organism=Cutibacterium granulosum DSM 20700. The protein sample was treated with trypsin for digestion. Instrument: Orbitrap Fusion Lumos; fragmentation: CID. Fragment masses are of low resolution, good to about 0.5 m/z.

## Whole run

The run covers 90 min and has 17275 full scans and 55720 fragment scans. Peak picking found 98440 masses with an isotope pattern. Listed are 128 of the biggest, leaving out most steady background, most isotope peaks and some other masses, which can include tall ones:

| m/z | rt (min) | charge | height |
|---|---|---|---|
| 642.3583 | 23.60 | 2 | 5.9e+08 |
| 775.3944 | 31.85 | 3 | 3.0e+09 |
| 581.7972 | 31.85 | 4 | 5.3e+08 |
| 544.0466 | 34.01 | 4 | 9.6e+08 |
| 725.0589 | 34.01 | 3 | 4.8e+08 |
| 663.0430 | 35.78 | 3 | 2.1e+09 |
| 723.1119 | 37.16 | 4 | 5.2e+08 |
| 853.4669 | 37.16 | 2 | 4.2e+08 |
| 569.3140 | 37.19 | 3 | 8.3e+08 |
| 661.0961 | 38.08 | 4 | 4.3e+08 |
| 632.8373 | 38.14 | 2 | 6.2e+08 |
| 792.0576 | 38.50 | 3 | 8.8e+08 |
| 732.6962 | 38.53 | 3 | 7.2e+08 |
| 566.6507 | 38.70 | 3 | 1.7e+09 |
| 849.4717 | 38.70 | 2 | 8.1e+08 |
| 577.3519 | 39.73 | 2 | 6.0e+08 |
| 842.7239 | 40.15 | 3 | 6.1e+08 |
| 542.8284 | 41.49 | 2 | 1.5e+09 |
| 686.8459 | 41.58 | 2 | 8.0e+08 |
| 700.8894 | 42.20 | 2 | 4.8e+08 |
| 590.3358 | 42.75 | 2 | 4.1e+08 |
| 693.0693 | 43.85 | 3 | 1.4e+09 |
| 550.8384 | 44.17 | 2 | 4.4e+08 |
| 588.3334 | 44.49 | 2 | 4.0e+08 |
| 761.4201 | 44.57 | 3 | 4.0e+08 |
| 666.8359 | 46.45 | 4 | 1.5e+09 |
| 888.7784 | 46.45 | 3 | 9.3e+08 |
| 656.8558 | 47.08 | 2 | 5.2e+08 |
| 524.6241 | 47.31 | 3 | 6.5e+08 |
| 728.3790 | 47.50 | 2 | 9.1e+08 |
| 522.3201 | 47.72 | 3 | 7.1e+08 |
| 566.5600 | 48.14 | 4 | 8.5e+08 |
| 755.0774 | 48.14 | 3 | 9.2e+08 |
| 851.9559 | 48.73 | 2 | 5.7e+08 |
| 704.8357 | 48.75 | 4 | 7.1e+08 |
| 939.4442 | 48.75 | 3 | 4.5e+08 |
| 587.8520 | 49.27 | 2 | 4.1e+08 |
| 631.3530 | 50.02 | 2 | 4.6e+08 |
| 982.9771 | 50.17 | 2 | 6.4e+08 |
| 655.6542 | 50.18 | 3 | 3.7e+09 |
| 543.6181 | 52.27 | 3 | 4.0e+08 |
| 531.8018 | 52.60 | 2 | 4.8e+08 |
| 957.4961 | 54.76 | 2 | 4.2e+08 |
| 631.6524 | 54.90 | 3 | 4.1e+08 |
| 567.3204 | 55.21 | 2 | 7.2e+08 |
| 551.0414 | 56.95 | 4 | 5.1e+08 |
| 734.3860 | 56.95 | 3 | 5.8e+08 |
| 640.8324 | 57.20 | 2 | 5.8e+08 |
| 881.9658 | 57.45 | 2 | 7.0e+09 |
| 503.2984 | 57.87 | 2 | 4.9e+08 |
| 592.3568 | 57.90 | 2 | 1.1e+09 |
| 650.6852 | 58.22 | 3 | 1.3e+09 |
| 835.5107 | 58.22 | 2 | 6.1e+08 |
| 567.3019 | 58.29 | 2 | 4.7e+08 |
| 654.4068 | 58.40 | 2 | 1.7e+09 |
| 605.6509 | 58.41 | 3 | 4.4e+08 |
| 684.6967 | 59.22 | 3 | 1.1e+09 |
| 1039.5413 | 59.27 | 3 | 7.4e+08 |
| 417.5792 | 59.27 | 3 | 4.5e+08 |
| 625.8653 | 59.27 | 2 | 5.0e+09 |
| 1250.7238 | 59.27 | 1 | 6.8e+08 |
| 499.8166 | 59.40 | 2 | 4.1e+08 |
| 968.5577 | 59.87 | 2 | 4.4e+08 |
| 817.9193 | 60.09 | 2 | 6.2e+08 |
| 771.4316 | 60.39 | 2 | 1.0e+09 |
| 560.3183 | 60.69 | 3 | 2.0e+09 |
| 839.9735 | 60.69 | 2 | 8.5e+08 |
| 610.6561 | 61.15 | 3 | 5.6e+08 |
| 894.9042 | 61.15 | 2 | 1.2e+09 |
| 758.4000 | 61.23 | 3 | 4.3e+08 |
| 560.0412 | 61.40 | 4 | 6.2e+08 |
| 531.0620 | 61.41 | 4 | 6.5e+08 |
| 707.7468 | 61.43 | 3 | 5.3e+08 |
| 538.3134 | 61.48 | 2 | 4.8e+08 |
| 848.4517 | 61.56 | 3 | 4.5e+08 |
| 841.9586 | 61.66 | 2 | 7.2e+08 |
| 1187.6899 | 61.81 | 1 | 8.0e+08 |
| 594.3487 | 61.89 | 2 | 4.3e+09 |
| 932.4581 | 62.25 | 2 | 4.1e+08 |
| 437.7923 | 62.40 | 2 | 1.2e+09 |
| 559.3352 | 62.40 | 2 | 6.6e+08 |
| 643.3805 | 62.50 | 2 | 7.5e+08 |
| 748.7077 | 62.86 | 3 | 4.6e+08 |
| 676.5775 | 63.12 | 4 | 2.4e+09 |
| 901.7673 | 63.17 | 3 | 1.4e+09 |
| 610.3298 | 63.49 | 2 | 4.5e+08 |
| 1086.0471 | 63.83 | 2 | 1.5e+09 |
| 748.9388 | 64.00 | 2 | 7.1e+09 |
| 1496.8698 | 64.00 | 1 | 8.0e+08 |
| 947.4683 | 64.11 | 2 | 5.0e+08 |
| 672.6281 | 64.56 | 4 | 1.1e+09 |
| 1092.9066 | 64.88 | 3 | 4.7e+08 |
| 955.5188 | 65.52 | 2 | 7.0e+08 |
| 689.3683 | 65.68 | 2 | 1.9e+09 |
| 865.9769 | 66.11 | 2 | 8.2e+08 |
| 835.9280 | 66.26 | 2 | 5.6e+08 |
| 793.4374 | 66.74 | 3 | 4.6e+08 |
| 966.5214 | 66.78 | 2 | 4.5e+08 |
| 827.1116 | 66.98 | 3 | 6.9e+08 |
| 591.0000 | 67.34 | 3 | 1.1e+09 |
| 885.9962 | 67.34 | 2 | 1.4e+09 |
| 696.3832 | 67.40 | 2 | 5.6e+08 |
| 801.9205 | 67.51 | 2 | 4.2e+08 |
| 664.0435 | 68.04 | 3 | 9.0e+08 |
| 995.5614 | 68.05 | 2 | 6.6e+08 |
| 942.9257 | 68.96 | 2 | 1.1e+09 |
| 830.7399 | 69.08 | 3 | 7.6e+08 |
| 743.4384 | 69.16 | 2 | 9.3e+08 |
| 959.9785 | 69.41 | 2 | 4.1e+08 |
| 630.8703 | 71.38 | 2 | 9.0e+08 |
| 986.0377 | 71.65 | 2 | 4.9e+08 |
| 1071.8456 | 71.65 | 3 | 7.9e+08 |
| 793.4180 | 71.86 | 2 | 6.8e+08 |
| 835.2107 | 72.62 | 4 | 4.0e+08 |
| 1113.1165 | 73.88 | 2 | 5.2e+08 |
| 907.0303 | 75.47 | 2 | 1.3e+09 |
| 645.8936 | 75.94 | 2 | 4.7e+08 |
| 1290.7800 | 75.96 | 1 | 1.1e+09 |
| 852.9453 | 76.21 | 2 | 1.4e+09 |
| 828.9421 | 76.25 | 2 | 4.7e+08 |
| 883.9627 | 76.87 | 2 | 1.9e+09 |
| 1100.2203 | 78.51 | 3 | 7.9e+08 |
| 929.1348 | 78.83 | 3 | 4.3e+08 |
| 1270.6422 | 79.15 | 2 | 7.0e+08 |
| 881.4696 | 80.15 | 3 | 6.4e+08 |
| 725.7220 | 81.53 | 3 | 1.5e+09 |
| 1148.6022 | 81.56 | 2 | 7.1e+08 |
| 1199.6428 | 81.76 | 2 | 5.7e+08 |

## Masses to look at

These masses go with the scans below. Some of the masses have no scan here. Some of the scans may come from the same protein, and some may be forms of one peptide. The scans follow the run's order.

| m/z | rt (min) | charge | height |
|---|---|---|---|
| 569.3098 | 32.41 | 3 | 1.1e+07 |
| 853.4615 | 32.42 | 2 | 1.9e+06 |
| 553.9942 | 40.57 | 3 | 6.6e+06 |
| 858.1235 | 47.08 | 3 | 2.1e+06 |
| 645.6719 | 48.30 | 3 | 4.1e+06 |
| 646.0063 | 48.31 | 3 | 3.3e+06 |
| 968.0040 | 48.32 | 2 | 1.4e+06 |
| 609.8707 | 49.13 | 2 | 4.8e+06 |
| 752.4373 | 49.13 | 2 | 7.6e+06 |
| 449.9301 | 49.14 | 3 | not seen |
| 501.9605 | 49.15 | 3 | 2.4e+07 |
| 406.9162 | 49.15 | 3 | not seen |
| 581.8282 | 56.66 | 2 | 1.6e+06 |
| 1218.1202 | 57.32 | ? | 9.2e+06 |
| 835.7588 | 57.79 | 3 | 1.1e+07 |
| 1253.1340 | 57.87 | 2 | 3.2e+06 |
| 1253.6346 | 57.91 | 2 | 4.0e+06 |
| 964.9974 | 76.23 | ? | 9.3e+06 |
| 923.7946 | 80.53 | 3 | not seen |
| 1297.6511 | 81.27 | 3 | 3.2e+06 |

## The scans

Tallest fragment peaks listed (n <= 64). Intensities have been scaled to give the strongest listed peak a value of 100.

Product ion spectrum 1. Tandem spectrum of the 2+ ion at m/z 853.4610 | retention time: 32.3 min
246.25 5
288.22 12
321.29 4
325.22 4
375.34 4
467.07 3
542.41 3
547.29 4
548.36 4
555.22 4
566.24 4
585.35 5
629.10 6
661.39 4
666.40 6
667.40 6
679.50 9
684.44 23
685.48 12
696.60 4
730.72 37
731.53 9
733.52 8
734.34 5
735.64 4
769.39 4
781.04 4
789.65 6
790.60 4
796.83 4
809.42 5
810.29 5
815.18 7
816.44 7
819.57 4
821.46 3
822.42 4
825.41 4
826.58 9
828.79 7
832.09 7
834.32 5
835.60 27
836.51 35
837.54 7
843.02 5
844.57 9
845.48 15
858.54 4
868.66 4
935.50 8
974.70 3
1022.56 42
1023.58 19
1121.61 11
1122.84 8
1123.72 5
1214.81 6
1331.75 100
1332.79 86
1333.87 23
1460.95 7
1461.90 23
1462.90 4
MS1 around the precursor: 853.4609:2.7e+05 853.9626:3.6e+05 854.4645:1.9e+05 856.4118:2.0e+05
Peak annotations: [(1331.75, "y13"), (1332.79, "y13 iso1"), (1022.56, "y10"), (730.72, "y14^2"), (684.44, "b6"), (1023.58, "y10 iso1"), (685.48, "b6 iso1"), (1121.61, "y11"), (733.52, "y7"), (935.50, "y9"), (1460.95, "b14"), (816.44, "y8-H2O"), (246.25, "y2"), (585.35, "b5"), (547.29, "y5"), (375.34, "b3")]
Sequences that fit:
1) FVKPLVSTTGEVSDAR (secure)
Protein: Membrane protein (L860_00315, A0A9X5R4F9)

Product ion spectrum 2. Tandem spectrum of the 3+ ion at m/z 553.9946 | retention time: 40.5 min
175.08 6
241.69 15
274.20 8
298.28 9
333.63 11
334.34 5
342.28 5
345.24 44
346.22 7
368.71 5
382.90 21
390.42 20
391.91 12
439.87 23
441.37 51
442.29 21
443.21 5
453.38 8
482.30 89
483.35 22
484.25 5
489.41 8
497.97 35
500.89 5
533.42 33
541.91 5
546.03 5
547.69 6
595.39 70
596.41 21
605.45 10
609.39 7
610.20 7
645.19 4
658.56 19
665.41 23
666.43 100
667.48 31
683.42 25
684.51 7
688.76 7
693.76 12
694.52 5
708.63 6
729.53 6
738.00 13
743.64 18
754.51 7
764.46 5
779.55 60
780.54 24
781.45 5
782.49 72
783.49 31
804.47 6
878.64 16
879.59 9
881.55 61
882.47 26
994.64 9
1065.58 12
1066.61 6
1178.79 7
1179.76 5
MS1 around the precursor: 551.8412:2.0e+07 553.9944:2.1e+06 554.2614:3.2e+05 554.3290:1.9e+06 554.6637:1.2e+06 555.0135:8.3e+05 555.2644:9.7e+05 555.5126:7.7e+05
Peak annotations: [(666.43, "y6"), (482.30, "y4"), (782.49, "b8"), (595.39, "y5"), (881.55, "b9"), (779.55, "y7"), (441.37, "b9^2"), (345.24, "y3"), (497.97, "b10^2"), (667.48, "y6 iso1"), (783.49, "b8 iso1"), (882.47, "b9 iso1"), (683.42, "b7"), (780.54, "y7 iso1"), (665.41, "b7-H2O or y13-H2O^2"), (439.87, "y8^2"), (483.35, "y4 iso1"), (382.90, "b8-H2O^2"), (390.42, "y7^2"), (658.56, "b13^2"), (743.64, "b15^2 or y15-H2O^2"), (878.64, "y8"), (241.69, "y4^2"), (693.76, "b14^2"), (391.91, "b8^2"), (1065.58, "b11"), (879.59, "y8 iso1"), (298.28, "y5^2"), (994.64, "b10"), (274.20, "y2"), (684.51, "b7 iso1"), (610.20, "y12^2"), (1178.79, "b12"), (175.08, "y1"), (1066.61, "b11 iso1"), (764.46, "b8-H2O"), (342.28, "b7^2"), (1179.76, "b12 iso1")]
Sequences that fit:
1) RGVEPGSVVLALHAVR (secure)
Protein: Membrane protein (L860_00315, A0A9X5R4F9)

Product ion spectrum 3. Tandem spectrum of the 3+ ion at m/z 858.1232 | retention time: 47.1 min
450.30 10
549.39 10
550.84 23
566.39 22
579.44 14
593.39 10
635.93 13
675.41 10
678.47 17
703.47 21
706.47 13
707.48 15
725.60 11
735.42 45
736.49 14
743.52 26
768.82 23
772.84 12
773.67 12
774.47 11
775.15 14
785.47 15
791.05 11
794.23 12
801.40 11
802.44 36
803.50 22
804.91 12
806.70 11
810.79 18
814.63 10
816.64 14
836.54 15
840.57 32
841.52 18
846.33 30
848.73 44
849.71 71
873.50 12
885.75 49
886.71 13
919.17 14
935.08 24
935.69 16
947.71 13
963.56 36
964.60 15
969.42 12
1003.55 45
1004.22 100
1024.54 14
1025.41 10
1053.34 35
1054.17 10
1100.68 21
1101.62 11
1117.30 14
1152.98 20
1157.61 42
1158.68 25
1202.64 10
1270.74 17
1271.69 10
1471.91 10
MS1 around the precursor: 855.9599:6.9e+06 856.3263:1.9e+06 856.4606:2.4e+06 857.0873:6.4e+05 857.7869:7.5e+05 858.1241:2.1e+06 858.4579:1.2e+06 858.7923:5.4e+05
Peak annotations: -
Sequences that fit: none found

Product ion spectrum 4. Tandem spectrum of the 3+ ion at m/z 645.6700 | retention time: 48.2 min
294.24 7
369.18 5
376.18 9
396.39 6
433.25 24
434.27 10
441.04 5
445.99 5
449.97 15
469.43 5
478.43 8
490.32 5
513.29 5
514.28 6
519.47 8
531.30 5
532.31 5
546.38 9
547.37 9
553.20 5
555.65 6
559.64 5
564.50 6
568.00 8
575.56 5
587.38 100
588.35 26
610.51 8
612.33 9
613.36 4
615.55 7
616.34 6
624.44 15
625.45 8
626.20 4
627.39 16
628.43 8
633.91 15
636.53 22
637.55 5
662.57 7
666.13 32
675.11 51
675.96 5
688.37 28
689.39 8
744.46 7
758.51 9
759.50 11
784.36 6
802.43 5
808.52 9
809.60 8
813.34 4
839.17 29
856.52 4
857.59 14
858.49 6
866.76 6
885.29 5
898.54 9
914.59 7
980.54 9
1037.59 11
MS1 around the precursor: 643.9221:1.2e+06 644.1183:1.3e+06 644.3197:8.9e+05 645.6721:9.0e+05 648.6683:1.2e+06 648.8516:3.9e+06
Peak annotations: [(587.38, "y5"), (675.11, "b13^2"), (666.13, "b13-H2O^2"), (688.37, "y6"), (588.35, "y5 iso1"), (433.25, "b8^2"), (449.97, "y8^2"), (624.44, "b12^2"), (1037.59, "b10"), (612.33, "b5"), (980.54, "b9"), (898.54, "y8"), (808.52, "b7"), (689.39, "y6 iso1"), (478.43, "y9^2"), (568.00, "b11^2"), (519.47, "b10^2"), (294.24, "y5^2"), (662.57, "y13^2"), (564.50, "y11^2"), (513.29, "b4"), (490.32, "y4"), (613.36, "b5 iso1")]
Sequences that fit:
1) IFHDVPVGDGPLTPTVDR (secure)
Protein: Membrane protein (L860_00315, A0A9X5R4F9)

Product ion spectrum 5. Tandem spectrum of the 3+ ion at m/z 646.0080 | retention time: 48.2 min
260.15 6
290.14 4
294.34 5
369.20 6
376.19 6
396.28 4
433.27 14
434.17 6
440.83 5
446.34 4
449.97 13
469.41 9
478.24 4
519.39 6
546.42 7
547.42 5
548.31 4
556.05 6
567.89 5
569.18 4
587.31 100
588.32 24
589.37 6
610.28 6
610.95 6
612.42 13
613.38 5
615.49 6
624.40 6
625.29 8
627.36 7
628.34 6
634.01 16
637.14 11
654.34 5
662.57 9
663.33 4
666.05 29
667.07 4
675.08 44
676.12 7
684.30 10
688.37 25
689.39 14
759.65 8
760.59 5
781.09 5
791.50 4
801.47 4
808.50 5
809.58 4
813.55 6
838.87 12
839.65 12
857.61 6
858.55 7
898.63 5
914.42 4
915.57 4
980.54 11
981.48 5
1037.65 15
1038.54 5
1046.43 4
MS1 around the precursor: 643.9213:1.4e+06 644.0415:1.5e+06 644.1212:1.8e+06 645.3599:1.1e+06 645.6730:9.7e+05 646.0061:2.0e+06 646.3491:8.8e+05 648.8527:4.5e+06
Peak annotations: [(587.31, "y5"), (675.08, "b13^2"), (666.05, "b13-H2O^2"), (688.37, "y6"), (588.32, "y5 iso1"), (1037.65, "b10"), (433.27, "b8^2"), (689.39, "y6 iso1"), (612.42, "b5"), (449.97, "y8^2"), (980.54, "b9"), (662.57, "y13^2"), (469.41, "y9-H2O^2"), (624.40, "b12^2"), (519.39, "b10^2"), (1038.54, "b10 iso1"), (981.48, "b9 iso1"), (898.63, "y8"), (567.89, "b11^2"), (808.50, "b7"), (613.38, "b5 iso1"), (801.47, "y7"), (290.14, "y2")]
Sequences that fit:
1) IFHDVPVGDGPLTPTVDR picked at isotope +1 (secure)
Protein: Membrane protein (L860_00315, A0A9X5R4F9)

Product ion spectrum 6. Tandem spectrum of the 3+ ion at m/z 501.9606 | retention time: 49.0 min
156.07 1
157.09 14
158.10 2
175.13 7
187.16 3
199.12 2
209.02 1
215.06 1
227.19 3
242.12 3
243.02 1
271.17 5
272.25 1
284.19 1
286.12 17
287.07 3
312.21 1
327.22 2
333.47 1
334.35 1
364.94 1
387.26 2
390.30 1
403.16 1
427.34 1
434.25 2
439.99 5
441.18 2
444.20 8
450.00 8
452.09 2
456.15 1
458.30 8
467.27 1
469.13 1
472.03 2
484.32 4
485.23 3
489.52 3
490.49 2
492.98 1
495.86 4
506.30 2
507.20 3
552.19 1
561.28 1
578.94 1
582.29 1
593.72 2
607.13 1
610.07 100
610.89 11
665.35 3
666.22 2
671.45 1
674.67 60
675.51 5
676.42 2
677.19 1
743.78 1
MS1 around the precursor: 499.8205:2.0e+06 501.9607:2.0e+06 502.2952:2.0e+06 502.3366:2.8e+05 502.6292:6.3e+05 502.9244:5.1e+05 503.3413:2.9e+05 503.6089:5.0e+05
Relative to scan 2, this peptide measures about 156.10 Da lighter. Recurring here: scan 2's y1, y8^2 and y12^2.
Peak annotations: [(610.07, "y12^2"), (674.67, "y13^2"), (286.12, "b3"), (157.09, "b2"), (175.13, "y1"), (439.99, "y8^2"), (489.52, "y9^2")]
Sequences that fit:
1) GVEPGSVVLALHAVR (secure)
Protein: Membrane protein (L860_00315, A0A9X5R4F9)

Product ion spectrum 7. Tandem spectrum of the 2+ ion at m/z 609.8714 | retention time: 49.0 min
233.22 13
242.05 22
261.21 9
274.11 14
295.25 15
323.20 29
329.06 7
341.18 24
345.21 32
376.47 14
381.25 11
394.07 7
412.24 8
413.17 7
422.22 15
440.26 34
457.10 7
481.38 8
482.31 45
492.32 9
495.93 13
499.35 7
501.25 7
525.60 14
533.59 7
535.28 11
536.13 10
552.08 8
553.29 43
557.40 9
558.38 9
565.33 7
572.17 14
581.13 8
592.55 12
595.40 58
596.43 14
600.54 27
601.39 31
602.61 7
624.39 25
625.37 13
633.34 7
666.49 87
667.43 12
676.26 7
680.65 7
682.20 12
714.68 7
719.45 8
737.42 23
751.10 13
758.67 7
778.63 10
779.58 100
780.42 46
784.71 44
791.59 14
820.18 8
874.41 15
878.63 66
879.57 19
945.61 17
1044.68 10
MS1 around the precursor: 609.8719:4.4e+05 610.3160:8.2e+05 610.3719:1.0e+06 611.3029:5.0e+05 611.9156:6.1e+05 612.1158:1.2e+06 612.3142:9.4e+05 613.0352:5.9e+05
Against scan 2, this peptide measures about 441.23 Da lighter. The peaks in common include that scan's y2, y3, y4, y5, y6, y7 and y8. Moved by the same mass: that scan's b7 to 242.05 (b3 here), b8 to 341.18 (b4 here), b9 to 440.26 (b5 here), b10 to 553.29 (b6 here), b11 to 624.39 (b7 here).
Peak annotations: [(779.58, "y7"), (666.49, "y6"), (878.63, "y8"), (595.40, "y5"), (780.42, "y7 iso1"), (482.31, "y4"), (553.29, "b6"), (440.26, "b5"), (345.21, "y3"), (323.20, "b4-H2O"), (624.39, "b7"), (341.18, "b4"), (737.42, "b8"), (242.05, "b3"), (879.57, "y8 iso1"), (945.61, "b10"), (422.22, "b5-H2O"), (874.41, "b9"), (596.43, "y5 iso1"), (274.11, "y2"), (625.37, "b7 iso1"), (667.43, "y6 iso1"), (535.28, "b6-H2O"), (1044.68, "b11"), (719.45, "b8-H2O"), (412.24, "a5")]
Sequences that fit:
1) PGSVVLALHAVR (secure)
Protein: Membrane protein (L860_00315, A0A9X5R4F9)

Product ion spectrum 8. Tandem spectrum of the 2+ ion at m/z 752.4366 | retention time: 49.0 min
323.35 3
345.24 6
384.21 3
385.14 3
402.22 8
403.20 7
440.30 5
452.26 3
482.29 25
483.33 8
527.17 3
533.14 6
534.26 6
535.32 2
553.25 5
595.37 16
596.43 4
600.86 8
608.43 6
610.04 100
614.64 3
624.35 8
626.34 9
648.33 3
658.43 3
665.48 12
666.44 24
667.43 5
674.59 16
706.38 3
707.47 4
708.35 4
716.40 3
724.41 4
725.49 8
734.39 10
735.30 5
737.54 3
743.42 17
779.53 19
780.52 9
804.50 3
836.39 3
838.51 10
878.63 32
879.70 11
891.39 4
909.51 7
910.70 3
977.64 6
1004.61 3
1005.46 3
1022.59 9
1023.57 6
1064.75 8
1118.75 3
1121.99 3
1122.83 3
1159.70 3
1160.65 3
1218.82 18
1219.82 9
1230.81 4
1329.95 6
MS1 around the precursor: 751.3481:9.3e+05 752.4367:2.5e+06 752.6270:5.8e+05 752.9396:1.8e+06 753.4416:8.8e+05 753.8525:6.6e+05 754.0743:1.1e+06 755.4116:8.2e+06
Compared with scan 2, the neutral mass is about 156.10 Da lighter. Recurring here: that scan's y3, y4, y5, y6, y7, y8 and y12^2. Shifted by that mass: scan 2's b7 to 527.17 (b6 here), b8 to 626.34 (b7 here), b9 to 725.49 (b8 here), b10 to 838.51 (b9 here), b11 to 909.51 (b10 here).
Peak annotations: [(610.04, "y12^2"), (878.63, "y8"), (482.29, "y4"), (666.44, "y6"), (779.53, "y7"), (1218.82, "y12"), (743.42, "parent-H2O^2"), (595.37, "y5"), (674.59, "y13^2"), (665.48, "b14^2 or y13-H2O^2"), (879.70, "y8 iso1"), (838.51, "b9"), (626.34, "b7"), (780.52, "y7 iso1"), (1022.59, "b11"), (1219.82, "y12 iso1"), (483.33, "y4 iso1"), (600.86, "y12-H2O^2"), (725.49, "b8"), (1064.75, "y10"), (909.51, "b10"), (977.64, "y9"), (608.43, "b7-H2O"), (345.24, "y3"), (1023.57, "b11 iso1"), (667.43, "y6 iso1"), (440.30, "b5"), (596.43, "y5 iso1"), (707.47, "b8-H2O"), (1230.81, "b13"), (1004.61, "b11-H2O"), (648.33, "y6-H2O"), (527.17, "b6"), (1159.70, "b12"), (910.70, "b10 iso1")]
Sequences that fit:
1) GVEPGSVVLALHAVR (secure)
Protein: Membrane protein (L860_00315, A0A9X5R4F9)

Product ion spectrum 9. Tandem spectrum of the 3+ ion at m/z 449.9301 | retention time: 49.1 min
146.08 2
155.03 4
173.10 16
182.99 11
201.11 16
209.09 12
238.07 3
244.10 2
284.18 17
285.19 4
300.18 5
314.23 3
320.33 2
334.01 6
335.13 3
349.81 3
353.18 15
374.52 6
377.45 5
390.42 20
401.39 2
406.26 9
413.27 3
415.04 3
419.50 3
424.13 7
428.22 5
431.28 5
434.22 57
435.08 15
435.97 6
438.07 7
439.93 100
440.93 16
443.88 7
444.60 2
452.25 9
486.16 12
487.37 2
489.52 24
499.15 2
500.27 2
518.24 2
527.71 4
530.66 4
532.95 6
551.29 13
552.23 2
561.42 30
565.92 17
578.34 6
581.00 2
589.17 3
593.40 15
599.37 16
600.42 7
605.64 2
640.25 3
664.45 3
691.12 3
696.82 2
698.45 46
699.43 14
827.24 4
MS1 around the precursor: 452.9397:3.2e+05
Peak annotations: [(439.93, "y8^2"), (434.22, "b9^2"), (561.42, "y11^2"), (489.52, "y9^2"), (390.42, "y7^2"), (284.18, "b3"), (173.10, "y3^2"), (353.18, "b4-H2O"), (551.29, "b6-H2O"), (209.09, "b2-H2O"), (452.25, "b5-H2O"), (532.95, "y10^2"), (552.23, "b6-H2O iso1")]
Sequences that fit:
1) EPGSVVLALHAVR (secure)
Protein: Membrane protein (L860_00315, A0A9X5R4F9)

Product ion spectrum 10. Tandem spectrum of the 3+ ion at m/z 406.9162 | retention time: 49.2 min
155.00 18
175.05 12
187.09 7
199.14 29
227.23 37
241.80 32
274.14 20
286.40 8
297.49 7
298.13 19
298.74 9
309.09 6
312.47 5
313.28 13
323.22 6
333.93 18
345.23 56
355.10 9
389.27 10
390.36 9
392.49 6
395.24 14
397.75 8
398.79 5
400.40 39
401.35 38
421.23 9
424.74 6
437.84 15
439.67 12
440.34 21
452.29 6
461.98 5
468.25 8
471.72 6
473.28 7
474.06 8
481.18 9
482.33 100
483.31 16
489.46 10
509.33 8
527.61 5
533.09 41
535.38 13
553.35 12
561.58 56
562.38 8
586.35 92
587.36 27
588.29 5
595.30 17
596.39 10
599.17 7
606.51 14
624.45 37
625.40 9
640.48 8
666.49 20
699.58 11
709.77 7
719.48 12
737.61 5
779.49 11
The same neutral mass as scan 7, in a different charge state and at about the same time. The peaks in common include scan 7's b7, b8, y2, y3, y4, y5, y6 and y7.
Peak annotations: [(482.33, "y4"), (561.58, "y11^2"), (345.23, "y3"), (533.09, "y10^2"), (624.45, "b7"), (241.80, "y4^2"), (440.34, "b5"), (666.49, "y6"), (274.14, "y2"), (155.00, "b2"), (333.93, "y6^2"), (595.30, "y5"), (483.31, "y4 iso1"), (437.84, "b9^2"), (439.67, "y8^2"), (553.35, "b6"), (719.48, "b8-H2O"), (175.05, "y1"), (779.49, "y7"), (489.46, "y9^2"), (625.40, "b7 iso1"), (473.28, "b10^2"), (323.22, "b4-H2O"), (737.61, "b8")]
Sequences that fit:
1) PGSVVLALHAVR (secure)
Protein: Membrane protein (L860_00315, A0A9X5R4F9)

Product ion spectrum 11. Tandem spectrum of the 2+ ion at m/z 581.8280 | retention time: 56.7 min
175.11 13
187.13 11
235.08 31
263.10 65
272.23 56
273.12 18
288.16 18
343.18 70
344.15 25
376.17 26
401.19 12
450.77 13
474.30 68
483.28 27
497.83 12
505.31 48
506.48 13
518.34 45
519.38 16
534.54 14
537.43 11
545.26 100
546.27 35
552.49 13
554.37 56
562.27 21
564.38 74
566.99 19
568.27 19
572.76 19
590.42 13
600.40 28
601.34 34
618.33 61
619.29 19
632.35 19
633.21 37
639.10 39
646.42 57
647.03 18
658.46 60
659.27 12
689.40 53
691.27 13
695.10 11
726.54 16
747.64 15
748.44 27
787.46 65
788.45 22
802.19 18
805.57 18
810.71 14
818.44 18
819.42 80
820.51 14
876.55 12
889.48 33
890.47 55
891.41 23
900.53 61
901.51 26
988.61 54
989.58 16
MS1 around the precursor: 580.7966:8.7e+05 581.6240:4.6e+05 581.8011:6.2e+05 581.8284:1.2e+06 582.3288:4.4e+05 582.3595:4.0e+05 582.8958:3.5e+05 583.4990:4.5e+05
Peak annotations: [(545.26, "y5"), (474.30, "y4"), (263.10, "b2"), (787.46, "y7"), (618.33, "b5"), (900.53, "y8"), (658.46, "y6"), (988.61, "b9"), (689.40, "b6"), (505.31, "b4"), (546.27, "y5 iso1"), (235.08, "a2"), (600.40, "b5-H2O"), (376.17, "b3"), (901.51, "y8 iso1"), (788.45, "y7 iso1"), (619.29, "b5 iso1"), (572.76, "parent-H2O^2"), (288.16, "y2"), (989.58, "b9 iso1"), (175.11, "y1"), (506.48, "b4 iso1"), (450.77, "y8^2"), (590.42, "a5"), (659.27, "y6 iso1")]
Sequences that fit:
1) VYLEIADAIR (secure)
Protein: Membrane protein (L860_00315, A0A9X5R4F9)

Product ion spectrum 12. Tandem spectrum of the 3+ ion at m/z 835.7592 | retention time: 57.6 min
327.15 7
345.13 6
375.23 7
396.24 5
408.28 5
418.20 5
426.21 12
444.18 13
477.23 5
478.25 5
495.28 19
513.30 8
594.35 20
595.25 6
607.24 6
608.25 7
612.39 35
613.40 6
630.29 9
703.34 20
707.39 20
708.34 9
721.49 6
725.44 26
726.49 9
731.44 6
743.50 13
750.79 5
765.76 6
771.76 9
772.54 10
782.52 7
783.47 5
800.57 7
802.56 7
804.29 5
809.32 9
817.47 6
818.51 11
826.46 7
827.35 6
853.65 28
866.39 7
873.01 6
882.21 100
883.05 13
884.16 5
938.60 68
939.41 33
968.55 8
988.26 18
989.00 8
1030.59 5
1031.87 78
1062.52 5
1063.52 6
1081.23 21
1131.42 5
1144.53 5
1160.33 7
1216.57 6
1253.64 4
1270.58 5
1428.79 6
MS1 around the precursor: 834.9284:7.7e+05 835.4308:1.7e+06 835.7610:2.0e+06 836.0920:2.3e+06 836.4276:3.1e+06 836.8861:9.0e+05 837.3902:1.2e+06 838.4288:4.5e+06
Peak annotations: [(882.21, "y17^2"), (1031.87, "y20^2"), (938.60, "y18^2"), (612.39, "b7-H2O"), (853.65, "y16^2"), (725.44, "b8-H2O"), (1081.23, "y21^2"), (988.26, "y19^2"), (444.18, "b5"), (743.50, "b8"), (426.21, "b5-H2O"), (771.76, "y15^2"), (630.29, "b7"), (726.49, "b8-H2O iso1"), (513.30, "b6-H2O"), (1160.33, "y23^2"), (800.57, "b9"), (866.39, "y8-H2O"), (327.15, "b4-H2O"), (375.23, "y3"), (345.13, "b4"), (721.49, "y14^2"), (613.40, "b7-H2O iso1")]
Sequences that fit:
1) VSGTVSVIGYTDNLGSASHGLDLSR (secure)
Protein: Membrane protein (L860_00315, A0A9X5R4F9)

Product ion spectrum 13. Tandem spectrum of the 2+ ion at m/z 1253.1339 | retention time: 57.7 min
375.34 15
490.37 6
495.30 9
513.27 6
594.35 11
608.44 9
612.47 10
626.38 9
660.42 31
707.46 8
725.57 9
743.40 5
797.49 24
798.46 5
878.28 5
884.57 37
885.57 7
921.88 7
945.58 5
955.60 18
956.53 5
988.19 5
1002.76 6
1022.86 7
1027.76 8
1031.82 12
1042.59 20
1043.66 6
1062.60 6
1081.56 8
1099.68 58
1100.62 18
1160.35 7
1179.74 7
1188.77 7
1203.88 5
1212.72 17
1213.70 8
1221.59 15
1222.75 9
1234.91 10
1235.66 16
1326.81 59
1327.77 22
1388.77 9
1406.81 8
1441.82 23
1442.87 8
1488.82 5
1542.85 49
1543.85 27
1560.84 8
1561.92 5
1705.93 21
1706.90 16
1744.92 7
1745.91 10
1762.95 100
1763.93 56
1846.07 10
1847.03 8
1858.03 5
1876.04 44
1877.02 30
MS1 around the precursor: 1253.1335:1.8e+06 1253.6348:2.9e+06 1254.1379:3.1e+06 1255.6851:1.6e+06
Same neutral mass as scan 12, at another charge and at about the same time. Recurring here: scan 12's b8, y3, y19^2, y20^2 and y23^2.
Peak annotations: [(1762.95, "y17"), (1326.81, "y13"), (1099.68, "y11"), (1763.93, "y17 iso1"), (1542.85, "y15"), (1876.04, "y18"), (884.57, "y8"), (660.42, "y6"), (1877.02, "y18 iso1"), (1543.85, "y15 iso1"), (797.49, "y7"), (1441.82, "y14"), (1327.77, "y13 iso1"), (1705.93, "y16"), (1042.59, "y10"), (955.60, "y9"), (1100.62, "y11 iso1"), (1212.72, "y12"), (1706.90, "y16 iso1"), (375.34, "y3"), (1031.82, "y20^2"), (1745.91, "y17-NH3"), (612.47, "b7-H2O"), (1846.07, "b19"), (725.57, "b8-H2O"), (1388.77, "b14-H2O"), (1442.87, "y14 iso1"), (1847.03, "b19 iso1"), (1213.70, "y12 iso1"), (1406.81, "b14"), (1744.92, "y17-H2O"), (885.57, "y8 iso1"), (1179.74, "b12"), (1160.35, "y23^2"), (490.37, "y4"), (1043.66, "y10 iso1"), (513.27, "b6-H2O"), (1858.03, "y18-H2O"), (945.58, "b10-H2O"), (988.19, "y19^2"), (743.40, "b8"), (798.46, "y7 iso1"), (1203.88, "y24^2"), (956.53, "y9 iso1")]
Sequences that fit:
1) VSGTVSVIGYTDNLGSASHGLDLSR (secure)
Protein: Membrane protein (L860_00315, A0A9X5R4F9)

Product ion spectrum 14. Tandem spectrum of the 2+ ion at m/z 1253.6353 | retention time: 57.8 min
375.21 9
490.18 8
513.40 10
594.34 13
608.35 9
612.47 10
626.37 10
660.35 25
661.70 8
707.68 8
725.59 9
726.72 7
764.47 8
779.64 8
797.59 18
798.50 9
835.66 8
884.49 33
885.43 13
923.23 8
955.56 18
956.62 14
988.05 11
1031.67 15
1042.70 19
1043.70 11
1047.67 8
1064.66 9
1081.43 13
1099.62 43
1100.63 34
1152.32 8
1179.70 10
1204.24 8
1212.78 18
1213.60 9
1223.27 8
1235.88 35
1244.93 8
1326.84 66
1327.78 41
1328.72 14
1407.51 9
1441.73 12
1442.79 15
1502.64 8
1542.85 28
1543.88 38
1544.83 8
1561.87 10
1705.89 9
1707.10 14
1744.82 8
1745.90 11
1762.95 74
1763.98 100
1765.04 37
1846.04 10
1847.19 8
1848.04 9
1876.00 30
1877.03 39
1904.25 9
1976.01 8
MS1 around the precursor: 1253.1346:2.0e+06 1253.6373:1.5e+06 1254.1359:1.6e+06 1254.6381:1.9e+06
Peak annotations: [(1763.98, "y17 iso1"), (1762.95, "y17"), (1326.84, "y13"), (1099.62, "y11"), (1327.78, "y13 iso1"), (1877.03, "y18 iso1"), (1100.63, "y11 iso1"), (884.49, "y8"), (1876.00, "y18"), (1542.85, "y15"), (660.35, "y6"), (1042.70, "y10"), (955.56, "y9"), (797.59, "y7"), (1212.78, "y12"), (1031.67, "y20^2"), (956.62, "y9 iso1"), (885.43, "y8 iso1"), (1441.73, "y14"), (988.05, "y19^2"), (1745.90, "y17-NH3"), (1043.70, "y10 iso1"), (612.47, "b7-H2O"), (1846.04, "b19"), (1179.70, "b12"), (513.40, "b6-H2O"), (725.59, "b8-H2O"), (375.21, "y3"), (1705.89, "y16"), (798.50, "y7 iso1"), (1064.66, "b11"), (1213.60, "y12 iso1"), (1744.82, "y17-H2O"), (779.64, "y7-H2O"), (490.18, "y4"), (1847.19, "b19 iso1")]
Sequences that fit:
1) VSGTVSVIGYTDNLGSASHGLDLSR picked at isotope +1 (probable)
Protein: Membrane protein (L860_00315, A0A9X5R4F9)

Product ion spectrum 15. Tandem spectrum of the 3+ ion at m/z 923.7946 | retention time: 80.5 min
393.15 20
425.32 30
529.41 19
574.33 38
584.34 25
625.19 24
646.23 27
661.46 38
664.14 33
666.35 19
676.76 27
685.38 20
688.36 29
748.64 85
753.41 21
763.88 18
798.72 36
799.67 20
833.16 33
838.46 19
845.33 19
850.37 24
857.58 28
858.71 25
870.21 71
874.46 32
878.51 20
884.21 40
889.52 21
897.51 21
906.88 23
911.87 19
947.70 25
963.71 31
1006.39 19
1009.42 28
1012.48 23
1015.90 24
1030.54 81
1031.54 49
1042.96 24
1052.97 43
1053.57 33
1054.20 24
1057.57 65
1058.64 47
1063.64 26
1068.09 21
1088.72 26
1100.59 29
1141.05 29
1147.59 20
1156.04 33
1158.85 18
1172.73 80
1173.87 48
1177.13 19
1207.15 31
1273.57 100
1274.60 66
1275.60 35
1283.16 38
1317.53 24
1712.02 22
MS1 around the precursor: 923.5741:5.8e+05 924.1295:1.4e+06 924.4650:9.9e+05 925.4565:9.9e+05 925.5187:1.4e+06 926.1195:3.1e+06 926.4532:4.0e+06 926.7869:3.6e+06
Peak annotations: [(1273.57, "b12"), (748.64, "y15^2"), (1030.54, "b10"), (1172.73, "y12"), (870.21, "y17^2"), (1274.60, "b12 iso1"), (1057.57, "y11"), (1031.54, "b10 iso1"), (1173.87, "y12 iso1"), (1058.64, "y11 iso1"), (1052.97, "y21^2"), (574.33, "y6"), (1283.16, "b25^2"), (661.46, "y7"), (798.72, "b15^2"), (664.14, "b6"), (874.46, "b8"), (646.23, "b6-H2O"), (676.76, "b13-H2O^2"), (1012.48, "b10-H2O"), (889.52, "y9"), (1147.59, "y23^2"), (529.41, "y11^2")]
Sequences that fit:
1) WSSDGMPLGVGWPLLDPADLSGVDVGK picked at isotope +1 (probable)
Protein: Membrane protein (L860_00315, A0A9X5R4F9)

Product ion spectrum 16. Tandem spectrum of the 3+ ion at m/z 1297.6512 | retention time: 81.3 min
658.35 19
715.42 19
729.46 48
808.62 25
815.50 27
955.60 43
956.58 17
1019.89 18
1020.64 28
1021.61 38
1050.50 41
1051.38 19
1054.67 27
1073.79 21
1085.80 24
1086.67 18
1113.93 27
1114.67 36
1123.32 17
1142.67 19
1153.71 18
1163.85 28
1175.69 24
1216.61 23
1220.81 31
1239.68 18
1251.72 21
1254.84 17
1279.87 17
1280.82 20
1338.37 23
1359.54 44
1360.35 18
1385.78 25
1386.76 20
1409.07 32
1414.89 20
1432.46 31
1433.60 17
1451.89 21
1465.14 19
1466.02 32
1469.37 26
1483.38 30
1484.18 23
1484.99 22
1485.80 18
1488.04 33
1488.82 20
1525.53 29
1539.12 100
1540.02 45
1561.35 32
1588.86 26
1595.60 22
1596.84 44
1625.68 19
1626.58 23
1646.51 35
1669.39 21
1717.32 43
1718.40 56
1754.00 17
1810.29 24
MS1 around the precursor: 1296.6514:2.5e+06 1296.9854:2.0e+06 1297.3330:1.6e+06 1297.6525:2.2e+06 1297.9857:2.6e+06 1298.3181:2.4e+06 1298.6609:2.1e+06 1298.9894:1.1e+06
Peak annotations: [(1539.12, "y30^2"), (729.46, "y7"), (1359.54, "y27^2"), (1717.32, "y33^2"), (1050.50, "y21^2"), (1021.61, "y20^2"), (1409.07, "y28^2"), (1163.85, "y24^2"), (815.50, "b8"), (1113.93, "y23^2"), (1085.80, "y22^2"), (1595.60, "y31^2"), (1414.89, "y14"), (1142.67, "y11"), (1465.14, "y29^2")]
Sequences that fit:
1) GIGDDPFIFLVDYLVGAGAGQAHYSGQLQGDGAIVDVR (probable)
Protein: Membrane protein (L860_00315, A0A9X5R4F9)

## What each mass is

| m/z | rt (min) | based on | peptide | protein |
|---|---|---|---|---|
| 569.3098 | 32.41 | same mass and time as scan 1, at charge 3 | FVKPLVSTTGEVSDAR | Membrane protein (A0A9X5R4F9) |
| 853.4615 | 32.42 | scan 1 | FVKPLVSTTGEVSDAR | Membrane protein (A0A9X5R4F9) |
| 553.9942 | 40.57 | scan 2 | RGVEPGSVVLALHAVR | Membrane protein (A0A9X5R4F9) |
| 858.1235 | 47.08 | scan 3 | unlabelled | - |
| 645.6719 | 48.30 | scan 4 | IFHDVPVGDGPLTPTVDR | Membrane protein (A0A9X5R4F9) |
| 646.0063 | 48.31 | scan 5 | IFHDVPVGDGPLTPTVDR picked at isotope +1 | Membrane protein (A0A9X5R4F9) |
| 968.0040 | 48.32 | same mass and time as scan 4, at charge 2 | IFHDVPVGDGPLTPTVDR | Membrane protein (A0A9X5R4F9) |
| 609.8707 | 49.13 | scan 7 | PGSVVLALHAVR | Membrane protein (A0A9X5R4F9) |
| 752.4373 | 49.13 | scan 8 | GVEPGSVVLALHAVR | Membrane protein (A0A9X5R4F9) |
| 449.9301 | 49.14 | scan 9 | EPGSVVLALHAVR | Membrane protein (A0A9X5R4F9) |
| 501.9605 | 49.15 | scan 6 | GVEPGSVVLALHAVR | Membrane protein (A0A9X5R4F9) |
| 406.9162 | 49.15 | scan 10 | PGSVVLALHAVR | Membrane protein (A0A9X5R4F9) |
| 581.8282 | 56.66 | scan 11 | VYLEIADAIR | Membrane protein (A0A9X5R4F9) |
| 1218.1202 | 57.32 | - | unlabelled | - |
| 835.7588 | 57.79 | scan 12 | VSGTVSVIGYTDNLGSASHGLDLSR | Membrane protein (A0A9X5R4F9) |
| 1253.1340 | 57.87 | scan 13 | VSGTVSVIGYTDNLGSASHGLDLSR | Membrane protein (A0A9X5R4F9) |
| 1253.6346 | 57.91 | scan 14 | VSGTVSVIGYTDNLGSASHGLDLSR picked at isotope +1 | Membrane protein (A0A9X5R4F9) |
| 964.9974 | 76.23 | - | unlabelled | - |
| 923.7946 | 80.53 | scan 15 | WSSDGMPLGVGWPLLDPADLSGVDVGK picked at isotope +1 | Membrane protein (A0A9X5R4F9) |
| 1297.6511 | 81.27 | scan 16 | GIGDDPFIFLVDYLVGAGAGQAHYSGQLQGDGAIVDVR | Membrane protein (A0A9X5R4F9) |

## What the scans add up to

- Scans 1, 2, 4, 5, 6, 7, 8, 9, 10, 11, 12, 13, 14, 15 and 16: 10 peptides of Membrane protein (L860_00315, A0A9X5R4F9). These scans cover residues 42-57, 82-119, 123-132, 178-195, 202-244 and 290-314 of its 368 residues.